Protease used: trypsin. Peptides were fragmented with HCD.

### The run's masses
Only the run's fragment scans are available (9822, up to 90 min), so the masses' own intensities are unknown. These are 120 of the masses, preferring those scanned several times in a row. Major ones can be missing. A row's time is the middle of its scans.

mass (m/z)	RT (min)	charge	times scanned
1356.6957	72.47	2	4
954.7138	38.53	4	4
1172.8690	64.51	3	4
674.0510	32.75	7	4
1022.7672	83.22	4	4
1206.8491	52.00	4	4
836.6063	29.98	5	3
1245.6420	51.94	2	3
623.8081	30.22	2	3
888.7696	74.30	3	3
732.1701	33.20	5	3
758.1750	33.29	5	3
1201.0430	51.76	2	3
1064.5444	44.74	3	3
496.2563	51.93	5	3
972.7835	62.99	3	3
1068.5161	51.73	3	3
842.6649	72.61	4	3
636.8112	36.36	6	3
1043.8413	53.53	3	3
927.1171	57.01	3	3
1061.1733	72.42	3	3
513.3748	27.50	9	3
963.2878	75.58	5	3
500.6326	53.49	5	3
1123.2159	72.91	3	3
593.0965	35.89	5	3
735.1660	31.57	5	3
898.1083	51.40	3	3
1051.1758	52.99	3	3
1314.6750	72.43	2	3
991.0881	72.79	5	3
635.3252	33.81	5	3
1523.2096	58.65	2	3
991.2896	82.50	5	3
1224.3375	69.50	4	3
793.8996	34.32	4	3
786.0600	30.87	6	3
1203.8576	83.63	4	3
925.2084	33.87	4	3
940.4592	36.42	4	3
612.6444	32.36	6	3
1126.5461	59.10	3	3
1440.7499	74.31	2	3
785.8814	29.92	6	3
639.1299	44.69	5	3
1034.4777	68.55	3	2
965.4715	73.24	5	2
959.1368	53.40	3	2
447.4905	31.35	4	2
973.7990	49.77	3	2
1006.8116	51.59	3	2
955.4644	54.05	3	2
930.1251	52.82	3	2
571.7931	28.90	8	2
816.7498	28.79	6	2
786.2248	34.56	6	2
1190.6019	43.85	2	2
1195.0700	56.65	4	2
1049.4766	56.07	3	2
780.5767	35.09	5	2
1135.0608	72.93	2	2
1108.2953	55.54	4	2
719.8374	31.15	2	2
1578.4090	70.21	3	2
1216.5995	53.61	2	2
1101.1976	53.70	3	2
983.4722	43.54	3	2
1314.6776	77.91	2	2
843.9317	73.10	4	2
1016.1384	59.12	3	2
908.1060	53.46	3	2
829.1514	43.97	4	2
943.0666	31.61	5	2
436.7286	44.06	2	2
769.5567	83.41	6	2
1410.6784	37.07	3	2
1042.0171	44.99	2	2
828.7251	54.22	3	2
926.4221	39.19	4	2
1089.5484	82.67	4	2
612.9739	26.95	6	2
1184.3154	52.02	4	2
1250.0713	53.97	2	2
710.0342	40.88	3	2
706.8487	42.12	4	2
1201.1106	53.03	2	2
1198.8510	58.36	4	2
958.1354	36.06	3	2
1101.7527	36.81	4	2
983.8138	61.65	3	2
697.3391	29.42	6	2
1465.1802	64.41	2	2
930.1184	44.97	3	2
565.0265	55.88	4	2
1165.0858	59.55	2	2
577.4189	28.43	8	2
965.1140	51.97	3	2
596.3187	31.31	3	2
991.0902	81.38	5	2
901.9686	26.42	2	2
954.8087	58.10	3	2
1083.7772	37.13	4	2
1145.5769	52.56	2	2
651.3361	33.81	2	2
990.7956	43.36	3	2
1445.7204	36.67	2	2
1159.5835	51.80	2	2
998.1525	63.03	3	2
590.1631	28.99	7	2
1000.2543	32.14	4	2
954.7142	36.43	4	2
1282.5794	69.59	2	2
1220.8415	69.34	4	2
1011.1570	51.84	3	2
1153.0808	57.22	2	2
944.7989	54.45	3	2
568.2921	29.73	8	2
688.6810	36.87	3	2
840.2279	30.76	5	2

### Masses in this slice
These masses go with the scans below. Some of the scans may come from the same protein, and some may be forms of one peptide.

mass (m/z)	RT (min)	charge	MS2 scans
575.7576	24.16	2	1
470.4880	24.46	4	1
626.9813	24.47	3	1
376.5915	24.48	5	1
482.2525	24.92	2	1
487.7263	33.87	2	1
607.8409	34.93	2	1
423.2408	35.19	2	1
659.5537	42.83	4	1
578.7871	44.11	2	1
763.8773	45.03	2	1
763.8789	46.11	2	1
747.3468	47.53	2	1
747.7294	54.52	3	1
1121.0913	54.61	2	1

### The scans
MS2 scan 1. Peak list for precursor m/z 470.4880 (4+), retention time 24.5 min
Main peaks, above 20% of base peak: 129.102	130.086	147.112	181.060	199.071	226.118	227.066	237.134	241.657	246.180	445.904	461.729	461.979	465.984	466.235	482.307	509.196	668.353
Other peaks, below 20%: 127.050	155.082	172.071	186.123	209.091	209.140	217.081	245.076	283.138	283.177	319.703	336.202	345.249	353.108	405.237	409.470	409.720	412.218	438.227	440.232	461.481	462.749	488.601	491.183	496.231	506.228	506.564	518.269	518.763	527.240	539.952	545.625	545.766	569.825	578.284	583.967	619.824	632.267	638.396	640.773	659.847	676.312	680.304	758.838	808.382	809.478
Sequence: EDGNKPGKEDGNGVHVVK
Probability correct: 99%
Alternative assignments: none
Fragment ions:
y1-H2O	129.102
precursor-NH3 4+	466.235
precursor-H2O 4+	465.984
y1	147.112
y13 2+	668.353
y4	482.307
b2-H2O	227.066
y2	246.180
y4 2+	241.657
y13 3+	445.904
y1-NH3	130.086
internal-VH	237.134
y3	345.249
y9 2+	462.749
a2	217.081
y6	638.396
internal-KPG	283.177
y16 3+	545.625
y17 3+	583.967
y12 2+	619.824
b2	245.076
y14 3+	488.601
internal-VHV	336.202
b15-H2O 2+	758.838
internal-GK	186.123
b17 3+	578.284
y10-H2O 2+	518.269
y6 2+	319.703
b7-H2O	680.304
y17 4+	438.227
internal-PGKE	412.218
b13-H2O 2+	640.773
internal-VH-CO	209.140
y8 2+	405.237
internal-PG	155.082
internal-GN	172.071
y16 4+	409.470
y16 4+ iso1	409.720

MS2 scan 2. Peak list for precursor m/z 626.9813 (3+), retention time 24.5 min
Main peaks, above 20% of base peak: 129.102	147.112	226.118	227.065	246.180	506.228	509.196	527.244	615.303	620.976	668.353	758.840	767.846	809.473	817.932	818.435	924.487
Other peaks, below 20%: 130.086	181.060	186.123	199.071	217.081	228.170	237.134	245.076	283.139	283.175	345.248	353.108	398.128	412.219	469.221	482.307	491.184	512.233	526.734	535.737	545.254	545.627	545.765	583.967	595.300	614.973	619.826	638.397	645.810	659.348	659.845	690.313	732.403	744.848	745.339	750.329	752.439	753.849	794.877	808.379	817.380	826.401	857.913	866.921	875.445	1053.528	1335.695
The same neutral mass as scan 1, at another charge and at about the same time. Shared peaks include scan 1's y2, y3, y4, y6, y12 2+, y13 2+, y16 3+ and y17 3+.
Sequence: EDGNKPGKEDGNGVHVVK
Probability correct: 99%
Alternative assignments: none
Fragment ions:
precursor-H2O 3+	620.976
y13 2+	668.353
y1-H2O	129.102
y2	246.180
y1	147.112
b15-H2O 2+	758.840
y9	924.487
b15 2+	767.846
b2-H2O	227.065
y16 2+ iso1	818.435
y16 2+	817.932
internal-PGKED	527.244
y4	482.307
y1-NH3	130.086
b2	245.076
b10-H2O 2+	526.734
internal-KPG	283.175
y14 2+	732.403
a2	217.081
y3	345.248
b9-H2O 2+	469.221
y13-NH3 2+	659.845
y6	638.397
b17 2+	866.921
y17 2+	875.445
b16 2+	817.380
y10	1053.528
y16 3+	545.627
y17 3+	583.967
b8	826.401
y13-H2O 2+	659.348
b10 2+	535.737
b14-H2O 2+	690.313
y12 2+	619.826
y13	1335.695
b17-H2O 2+	857.913
y7	752.439
internal-PGKE	412.219
y2-H2O	228.170
b4-H2O	398.128
internal-VH	237.134
internal-GK	186.123

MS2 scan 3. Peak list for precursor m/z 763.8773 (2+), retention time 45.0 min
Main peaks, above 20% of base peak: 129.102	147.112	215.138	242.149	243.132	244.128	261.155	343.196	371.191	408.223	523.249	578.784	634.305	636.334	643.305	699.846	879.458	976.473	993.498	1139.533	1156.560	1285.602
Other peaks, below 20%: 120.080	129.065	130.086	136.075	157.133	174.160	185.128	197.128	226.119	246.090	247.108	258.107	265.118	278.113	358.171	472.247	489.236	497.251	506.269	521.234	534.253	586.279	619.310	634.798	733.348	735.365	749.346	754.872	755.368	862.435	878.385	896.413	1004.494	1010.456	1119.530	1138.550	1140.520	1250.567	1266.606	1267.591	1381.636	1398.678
Sequence: GALEYNDKIDFNK
Probability correct: 99%
Alternative assignments: none
Fragment ions:
b3	242.149
y9	1156.560
y1-H2O	129.102
y8	993.498
internal-LE	243.132
y10	1285.602
b4	371.191
y7	879.458
y4	523.249
y3	408.223
y2	261.155
y1	147.112
y5	636.334
y9-NH3	1139.533
a4	343.196
y10-H2O 2+	634.305
y11 2+	699.846
y8-NH3	976.473
y9 2+	578.784
y2-NH3	244.128
internal-LE-CO	215.138
y10 2+	643.305
b10	1119.530
imm(Y)	136.075
y10-H2O	1267.591
y1-NH3	130.086
b2	129.065
y11	1398.678
imm(F)	120.080
internal-NDK	358.171
b9	1004.494
b11	1266.606
internal-AL-CO	157.133
y5-NH3	619.310
internal-YNDK	521.234
precursor-NH3 2+	755.368
y9-H2O	1138.550
y10-NH3 2+	634.798
y12 2+	735.365
y7-NH3	862.435
b5	534.253
internal-AL	185.128
y8 2+	497.251
internal-YN	278.113
precursor-H2O 2+	754.872

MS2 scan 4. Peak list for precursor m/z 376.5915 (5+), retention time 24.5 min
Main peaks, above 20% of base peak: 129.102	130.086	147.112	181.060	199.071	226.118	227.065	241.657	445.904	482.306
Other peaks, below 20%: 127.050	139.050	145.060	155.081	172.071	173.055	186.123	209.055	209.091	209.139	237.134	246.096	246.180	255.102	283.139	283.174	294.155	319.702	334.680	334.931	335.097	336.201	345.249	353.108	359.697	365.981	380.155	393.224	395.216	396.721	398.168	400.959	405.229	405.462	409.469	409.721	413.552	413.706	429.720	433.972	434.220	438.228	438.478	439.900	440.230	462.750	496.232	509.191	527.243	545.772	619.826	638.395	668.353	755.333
The same neutral mass as scan 2, at another charge and at about the same time. Shared peaks include scan 2's y1, y2, y3, y4, y6, y12 2+ and y13 2+.
Sequence: EDGNKPGKEDGNGVHVVK
Probability correct: 99%
Alternative assignments: none
Fragment ions:
y1-H2O	129.102
y13 3+	445.904
y1	147.112
b2-H2O	227.065
y4	482.306
y1-NH3	130.086
y4 2+	241.657
y2	246.180
y3	345.249
y6	638.395
y6 2+	319.702
y13 2+	668.353
y12 3+	413.552
y9 2+	462.750
y12 2+	619.826
internal-KPG	283.174
internal-PGKED	527.243
y8 2+	405.229
b8 2+	413.706
internal-VHV	336.201
y8-NH3 2+	396.721
internal-GVH	294.155
internal-GVHV	393.224

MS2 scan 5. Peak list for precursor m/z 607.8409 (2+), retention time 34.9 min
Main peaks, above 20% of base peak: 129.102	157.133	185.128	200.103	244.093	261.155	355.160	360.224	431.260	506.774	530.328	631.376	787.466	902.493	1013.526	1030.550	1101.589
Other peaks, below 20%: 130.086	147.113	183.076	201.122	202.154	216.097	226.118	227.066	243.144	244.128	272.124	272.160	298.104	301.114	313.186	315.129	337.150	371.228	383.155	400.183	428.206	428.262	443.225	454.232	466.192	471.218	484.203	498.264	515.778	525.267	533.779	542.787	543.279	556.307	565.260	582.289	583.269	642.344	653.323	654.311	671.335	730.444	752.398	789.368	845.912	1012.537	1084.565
Sequence: IAQDGVTVAVNK
Probability correct: 99%
Alternative assignments: none
Fragment ions:
y9	902.493
y6	631.376
a2	157.133
y4	431.260
y2	261.155
y8	787.466
b2	185.128
y10-H2O 2+	506.774
y11	1101.589
y10	1030.550
y1-H2O	129.102
internal-QD	244.093
y10-NH3	1013.526
y5	530.328
internal-AQ	200.103
y3	360.224
b3	313.186
internal-AQD	315.129
y1	147.113
y7	730.444
y2-NH3	244.128
y10 2+	515.778
internal-TVA	272.160
internal-QDG	301.114
internal-DGV	272.124
y11-NH3 2+	542.787
internal-QDGV	400.183
y11-NH3	1084.565
internal-VTVA	371.228
y2-H2O	243.144
y1-NH3	130.086
y10-H2O	1012.537
internal-QD-CO	216.097
internal-VT	201.122

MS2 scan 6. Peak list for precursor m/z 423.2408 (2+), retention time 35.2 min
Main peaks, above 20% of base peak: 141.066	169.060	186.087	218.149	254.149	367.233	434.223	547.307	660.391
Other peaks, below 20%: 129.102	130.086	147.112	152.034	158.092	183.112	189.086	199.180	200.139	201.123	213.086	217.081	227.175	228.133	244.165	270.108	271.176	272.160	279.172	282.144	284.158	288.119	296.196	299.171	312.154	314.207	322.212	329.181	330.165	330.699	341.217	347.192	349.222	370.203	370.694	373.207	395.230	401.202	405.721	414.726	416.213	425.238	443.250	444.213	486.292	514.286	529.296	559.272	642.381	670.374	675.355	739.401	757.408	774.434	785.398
Sequence: ANLLSEAK
Probability correct: 99%
Alternative assignments: none
Fragment ions:
y4	434.223
b2	186.087
y5	547.307
y6	660.391
y2	218.149
b2-NH3	169.060
y1-H2O	129.102
y2-H2O	200.139
y1	147.112
b3	299.171
y7	774.434
y3	347.192
a2	158.092
y3-H2O	329.181
internal-SE	217.081
y7-NH3	757.408
internal-SEA	288.119
internal-LL-CO	199.180
internal-LSEA	401.202
y1-NH3	130.086
b3-NH3	282.144
y3-NH3	330.165
internal-LL	227.175
y5-H2O	529.296
internal-NL	228.133
y2-NH3	201.123
internal-LLS-H2O	296.196
y4-H2O	416.213
internal-SE-CO	189.086
internal-NLL	341.217
a3	271.176
y6-H2O	642.381
y6 2+	330.699
internal-LLS	314.207
internal-LLSE	443.250
b4-NH3	395.230
internal-SEA-H2O	270.108
precursor-NH3 2+	414.726

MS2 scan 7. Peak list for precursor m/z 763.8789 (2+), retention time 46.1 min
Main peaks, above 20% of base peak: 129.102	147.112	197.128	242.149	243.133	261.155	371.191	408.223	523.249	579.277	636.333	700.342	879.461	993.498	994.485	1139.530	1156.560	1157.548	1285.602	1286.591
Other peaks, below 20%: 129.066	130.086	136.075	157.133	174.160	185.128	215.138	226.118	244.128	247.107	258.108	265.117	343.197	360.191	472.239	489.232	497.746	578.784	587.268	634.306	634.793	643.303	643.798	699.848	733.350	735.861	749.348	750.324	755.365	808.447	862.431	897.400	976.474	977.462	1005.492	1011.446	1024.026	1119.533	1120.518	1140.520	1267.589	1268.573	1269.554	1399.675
The same precursor as scan 3. Recurring here: that scan's y5, y7, y8, y9, y9 2+, y10, y10 2+ and y11 2+.
Sequence: GALEYNDKIDFNK
Probability correct: 99%
Alternative assignments: none
Fragment ions:
b3	242.149
y1-H2O	129.102
internal-LE	243.133
y7	879.461
y4	523.249
y9	1156.560
b4	371.191
y3	408.223
y2	261.155
y8	993.498
y1	147.112
y5	636.333
y10	1285.602
y9-NH3	1139.530
a4	343.197
internal-LE-CO	215.138
imm(Y)	136.075
y10-NH3	1268.573
y10-NH3 2+	634.793
y1-NH3	130.086
y2-NH3	244.128
y8-NH3	976.474
y9 2+	578.784
precursor-NH3 2+	755.365
y10 2+	643.303
y10-H2O 2+	634.306
b2	129.066
y11 2+	699.848
y10-H2O	1267.589
y7-NH3	862.431
internal-AL-CO	157.133
b10	1119.533
internal-DKID	472.239
internal-AL	185.128

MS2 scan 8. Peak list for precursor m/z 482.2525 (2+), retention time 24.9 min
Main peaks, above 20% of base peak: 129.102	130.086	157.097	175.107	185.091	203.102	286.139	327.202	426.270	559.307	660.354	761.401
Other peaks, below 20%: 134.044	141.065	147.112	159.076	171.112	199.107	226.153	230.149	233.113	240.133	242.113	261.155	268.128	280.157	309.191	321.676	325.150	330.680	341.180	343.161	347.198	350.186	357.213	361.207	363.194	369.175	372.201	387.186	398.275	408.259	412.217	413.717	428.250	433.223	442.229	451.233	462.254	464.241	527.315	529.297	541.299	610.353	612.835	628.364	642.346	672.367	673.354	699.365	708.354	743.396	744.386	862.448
Sequence: TTTTPTKVD
Probability correct: 99%
Alternative assignments: none
Fragment ions:
y5	559.307
a2	175.107
b2	203.102
internal-PTK	327.202
b2-H2O	185.091
y7	761.401
y6	660.354
internal-PTKV	426.270
b3-H2O	286.139
y3	361.207
y5 2+	280.157
b4-H2O	387.186
internal-TP	199.107
internal-TK	230.149
internal-TPTK	428.250
y4	462.254
y2	233.113
y1	134.044
y5-H2O	541.299
y7-H2O	743.396
internal-PTK-H2O	309.191
y6 2+	330.680
y8	862.448
y6-H2O 2+	321.676
internal-TP-CO	171.112
y6-H2O	642.346
y7-H2O 2+	372.201

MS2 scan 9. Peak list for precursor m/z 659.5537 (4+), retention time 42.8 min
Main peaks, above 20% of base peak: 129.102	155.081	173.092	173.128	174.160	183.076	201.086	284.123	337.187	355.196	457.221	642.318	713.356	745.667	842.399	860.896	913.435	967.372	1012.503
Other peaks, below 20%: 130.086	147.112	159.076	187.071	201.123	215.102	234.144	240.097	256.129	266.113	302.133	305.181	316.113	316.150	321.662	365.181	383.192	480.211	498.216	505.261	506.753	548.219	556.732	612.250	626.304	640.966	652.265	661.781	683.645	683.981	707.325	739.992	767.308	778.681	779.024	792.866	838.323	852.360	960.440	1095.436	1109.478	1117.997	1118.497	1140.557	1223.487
Sequence: EATVDAEAQHDAEQQVAEAHAEASK
Probability correct: 99%
Alternative assignments: none
Fragment ions:
y9	913.435
internal-TV-CO	173.128
a2	173.092
y21 3+	745.667
b2	201.086
b3-H2O	284.123
y10	1012.503
y1-H2O	129.102
y8	842.399
y7	713.356
b2-H2O	183.076
y6	642.318
y9 2+	457.221
y16 2+	860.896
y21 2+ iso1	1118.497
y20 3+	707.325
internal-TV	201.123
y5	505.261
b3	302.133
internal-TVD	316.150
b4-H2O	383.192
internal-DAE	316.113
y1	147.112
internal-DA	187.071
y21 2+	1117.997
y2	234.144
y19 3+ iso1	683.981
internal-AS	159.076
internal-VD	215.102
y3	305.181
b5-H2O	498.216
y11	1140.557
y22 3+	778.681
y12-NH3 2+	626.304
y1-NH3	130.086
y18 2+	960.440
y21-NH3 2+	1109.478
y19 3+	683.645
y10 2+	506.753
y6 2+	321.662

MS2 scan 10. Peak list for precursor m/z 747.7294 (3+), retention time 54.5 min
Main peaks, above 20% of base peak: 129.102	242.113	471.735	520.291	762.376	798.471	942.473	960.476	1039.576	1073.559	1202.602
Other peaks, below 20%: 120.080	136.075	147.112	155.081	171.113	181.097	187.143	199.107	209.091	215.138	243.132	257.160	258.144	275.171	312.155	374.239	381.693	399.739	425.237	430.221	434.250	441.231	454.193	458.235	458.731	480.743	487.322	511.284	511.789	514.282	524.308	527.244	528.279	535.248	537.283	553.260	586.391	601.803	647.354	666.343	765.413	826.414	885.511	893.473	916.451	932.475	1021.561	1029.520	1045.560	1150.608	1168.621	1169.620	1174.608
Sequence: TIREFDPTLEPGSPDVIVQK
Probability correct: 99%
Alternative assignments: none
Fragment ions:
y10	1039.576
b6	762.376
b10	1202.602
y10 2+	520.291
b8	960.476
y1-H2O	129.102
b8-H2O	942.473
y7	798.471
b8-H2O 2+	471.735
internal-PGS	242.113
b9	1073.559
internal-PG	155.081
a10	1174.608
y4	487.322
internal-PGSPDV	553.260
y3	374.239
b8 2+	480.743
y7 2+	399.739
y5	586.391
y1	147.112
y11 iso1	1169.620
a2	187.143
internal-LE	243.132
y2	275.171
b2	215.138
b9-H2O 2+	528.279
internal-PT-H2O	181.097
y11-H2O	1150.608
internal-PDVI	425.237
y11	1168.621
imm(F)	120.080
internal-PGSPD	454.193
internal-PDV	312.155
y10-H2O	1021.561
b9 2+	537.283
y2-NH3	258.144
a9	1045.560
y8-H2O 2+	434.250
internal-PDVIV	524.308
internal-PT-CO	171.113
b7 2+	430.221
b10 2+	601.803
internal-PT	199.107
b6 2+	381.693
a8	932.475
internal-PTLE	441.231
y10-H2O 2+ iso1	511.789
y2-H2O	257.160
b5	647.354
y10-H2O 2+	511.284

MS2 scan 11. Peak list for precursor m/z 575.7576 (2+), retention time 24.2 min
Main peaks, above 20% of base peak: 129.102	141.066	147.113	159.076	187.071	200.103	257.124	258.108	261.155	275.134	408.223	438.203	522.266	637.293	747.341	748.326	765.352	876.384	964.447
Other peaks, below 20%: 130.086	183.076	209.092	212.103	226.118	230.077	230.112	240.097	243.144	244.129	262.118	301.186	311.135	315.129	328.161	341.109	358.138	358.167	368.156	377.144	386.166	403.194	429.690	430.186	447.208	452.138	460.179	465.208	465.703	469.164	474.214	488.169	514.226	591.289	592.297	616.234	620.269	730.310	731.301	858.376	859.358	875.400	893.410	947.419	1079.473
Sequence: ADAQQN[Deamidated]NFNK
Probability correct: 95%
Alternative assignments: none
Fragment ions:
b2	187.071
y5	637.293
y6-NH3	748.326
y1-H2O	129.102
y6	765.352
a2	159.076
y7-NH3	876.384
internal-AQ	200.103
y2	261.155
b3	258.108
y4	522.266
internal-QQ	257.124
y3	408.223
y8	964.447
y1	147.113
b4	386.166
b3-H2O	240.097
y7	893.410
internal-N[Deamidated]N	230.077
internal-DAQ	315.129
y1-NH3	130.086
y2-NH3	244.129
b4-H2O	368.156
y5-NH3	620.269
y8-NH3	947.419
y8-NH3 2+	474.214
y9	1079.473
y7 2+	447.208
a3	230.112
b5	514.226
internal-NF	262.118
internal-N[Deamidated]NF	377.144
internal-AQQ	328.161
internal-QN[Deamidated]N	358.138
y2-H2O	243.144

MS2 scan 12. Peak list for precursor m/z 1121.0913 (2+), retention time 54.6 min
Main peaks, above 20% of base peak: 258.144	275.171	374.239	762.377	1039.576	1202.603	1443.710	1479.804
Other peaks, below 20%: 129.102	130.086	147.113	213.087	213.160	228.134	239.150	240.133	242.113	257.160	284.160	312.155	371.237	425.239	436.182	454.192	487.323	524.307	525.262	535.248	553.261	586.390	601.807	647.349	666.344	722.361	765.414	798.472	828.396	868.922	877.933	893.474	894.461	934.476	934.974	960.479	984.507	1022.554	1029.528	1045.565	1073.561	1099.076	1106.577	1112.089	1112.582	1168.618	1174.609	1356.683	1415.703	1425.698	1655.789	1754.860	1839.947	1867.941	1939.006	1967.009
Same neutral mass as scan 10, at another charge and at about the same time. Shared peaks include that scan's y1, y2, y3, y4, y5, y7, y10 and y11.
Sequence: TIREFDPTLEPGSPDVIVQK
Probability correct: 99%
Alternative assignments: none
Fragment ions:
b6	762.377
b10	1202.603
y10	1039.576
y3	374.239
y14	1479.804
y2	275.171
b13	1443.710
y2-NH3	258.144
b15	1655.789
b18	1967.009
b9	1073.561
internal-PGSPD	454.192
y4	487.323
b17	1867.941
y2-H2O	257.160
internal-PDV	312.155
y7	798.472
internal-PGSPDV	553.261
b16	1754.860
precursor-NH3 2+	1112.582
y1-H2O	129.102
b16 2+	877.933
y5	586.390
y1	147.113
internal-VQ	228.134
internal-PDVI	425.239
internal-DP	213.087
a10	1174.609
b17 2+ iso1	934.974
a17	1839.947
a18	1939.006
precursor-H2O 2+	1112.089
y11	1168.618
internal-PGS	242.113
b17 2+	934.476
b8	960.479
b15 2+	828.396
b12	1356.683
internal-PDVIV	524.307
b5	647.349
b13 2+	722.361
b13-H2O	1425.698
internal-VI	213.160
y1-NH3	130.086
b3	371.237
a9	1045.565
b16-H2O 2+	868.922
y10-NH3	1022.554
b10 2+	601.807

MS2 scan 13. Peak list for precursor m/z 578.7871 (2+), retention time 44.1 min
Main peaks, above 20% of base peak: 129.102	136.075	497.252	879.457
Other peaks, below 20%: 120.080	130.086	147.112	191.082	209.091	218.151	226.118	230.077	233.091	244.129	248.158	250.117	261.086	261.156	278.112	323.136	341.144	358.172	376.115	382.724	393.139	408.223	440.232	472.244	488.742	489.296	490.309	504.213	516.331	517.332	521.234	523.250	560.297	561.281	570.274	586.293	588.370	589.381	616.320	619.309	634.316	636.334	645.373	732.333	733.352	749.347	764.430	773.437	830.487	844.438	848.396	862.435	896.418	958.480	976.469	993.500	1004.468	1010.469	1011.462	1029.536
Against scan 3, the neutral mass is about 370.18 Da lighter. Recurring here: that scan's y1, y2, y3, y4, y5, y7, y8 and y8 2+. Shifted by that mass: scan 3's b9 to 634.316 (b5 here), b10 to 749.347 (b6 here), b11 to 896.418 (b7 here).
Sequence: YNDKIDFNK
Probability correct: 99%
Alternative assignments: none
Fragment ions:
imm(Y)	136.075
y1-H2O	129.102
y7	879.457
y8 2+	497.252
y5	636.334
y1	147.112
y4	523.250
y8	993.500
y2-NH3	244.129
y2	261.156
y1-NH3	130.086
b2	278.112
y6	764.430
y3	408.223
b6	749.347
b3	393.139
y8-NH3	976.469
b5	634.316
y8-NH3 2+	488.742
b2-NH3	261.086
b7	896.418
precursor-NH3 2+	570.274
imm(F)	120.080
b4	521.234
y5-NH3	619.309
y7-NH3	862.435
a2	250.117
internal-ND	230.077
y7 2+	440.232
internal-NDK	358.172
b4-NH3	504.213
b3-NH3	376.115
b8	1010.469
y6 2+	382.724

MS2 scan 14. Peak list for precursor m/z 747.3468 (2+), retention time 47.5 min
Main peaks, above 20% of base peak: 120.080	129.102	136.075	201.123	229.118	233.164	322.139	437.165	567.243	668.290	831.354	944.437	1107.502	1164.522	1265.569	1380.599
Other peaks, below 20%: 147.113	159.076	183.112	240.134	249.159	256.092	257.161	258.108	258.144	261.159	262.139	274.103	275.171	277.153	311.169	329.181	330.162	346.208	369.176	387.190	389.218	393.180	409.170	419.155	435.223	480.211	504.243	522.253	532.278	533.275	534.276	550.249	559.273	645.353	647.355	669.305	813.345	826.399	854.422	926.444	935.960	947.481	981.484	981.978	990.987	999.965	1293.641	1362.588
Sequence: IDTGYIYTSSMDK
Probability correct: 99%
Alternative assignments: none
Fragment ions:
y7	831.354
y8	944.437
b2	229.118
y6	668.290
imm(Y)	136.075
y11	1265.569
y10	1164.522
y1-H2O	129.102
y12	1380.599
a2	201.123
internal-TGY	322.139
y5	567.243
y9	1107.502
internal-DTGY	437.165
b5	550.249
a5	522.253
y4	480.211
y1	147.113
y2	262.139
internal-DTG-H2O	256.092
y3	393.180
b4-H2O	369.176
internal-YI-CO	249.159
y12-H2O	1362.588
b3	330.162
b4	387.190
internal-DTG	274.103
y7-H2O	813.345
internal-YI	277.153
b7	826.399
internal-TGYI	435.223
internal-TG	159.076

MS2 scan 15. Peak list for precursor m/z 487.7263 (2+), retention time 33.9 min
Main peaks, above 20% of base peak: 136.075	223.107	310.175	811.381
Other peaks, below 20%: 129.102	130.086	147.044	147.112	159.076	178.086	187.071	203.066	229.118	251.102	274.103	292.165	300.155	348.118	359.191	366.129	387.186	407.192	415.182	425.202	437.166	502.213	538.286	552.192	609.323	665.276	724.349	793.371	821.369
Sequence: YSDAIDYK
Probability correct: 99%
Alternative assignments: none
Fragment ions:
imm(Y)	136.075
y7	811.381
y2	310.175
a2	223.107
y6	724.349
y3	425.202
y5	609.323
b2	251.102
y1	147.112
internal-SDA	274.103
y1-H2O	129.102
y4	538.286
internal-DAI	300.155
internal-DAID	415.182
b3	366.129
y7-H2O	793.371
y1-NH3	130.086
internal-DA	187.071
internal-SDAI	387.186
b3-H2O	348.118
y2-H2O	292.165
b4	437.166
internal-SD	203.066
internal-ID	229.118
y3-H2O	407.192
internal-DA-CO	159.076
b6	665.276

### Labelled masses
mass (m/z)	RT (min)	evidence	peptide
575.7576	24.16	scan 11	ADAQQN[Deamidated]NFNK
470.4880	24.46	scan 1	EDGNKPGKEDGNGVHVVK
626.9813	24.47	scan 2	EDGNKPGKEDGNGVHVVK
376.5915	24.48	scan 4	EDGNKPGKEDGNGVHVVK
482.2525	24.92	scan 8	TTTTPTKVD
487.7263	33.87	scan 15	YSDAIDYK
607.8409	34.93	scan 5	IAQDGVTVAVNK
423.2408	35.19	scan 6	ANLLSEAK
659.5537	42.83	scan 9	EATVDAEAQHDAEQQVAEAHAEASK
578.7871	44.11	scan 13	YNDKIDFNK
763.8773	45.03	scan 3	GALEYNDKIDFNK
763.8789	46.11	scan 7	GALEYNDKIDFNK
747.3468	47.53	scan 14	IDTGYIYTSSMDK
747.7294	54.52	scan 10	TIREFDPTLEPGSPDVIVQK
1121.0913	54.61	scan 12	TIREFDPTLEPGSPDVIVQK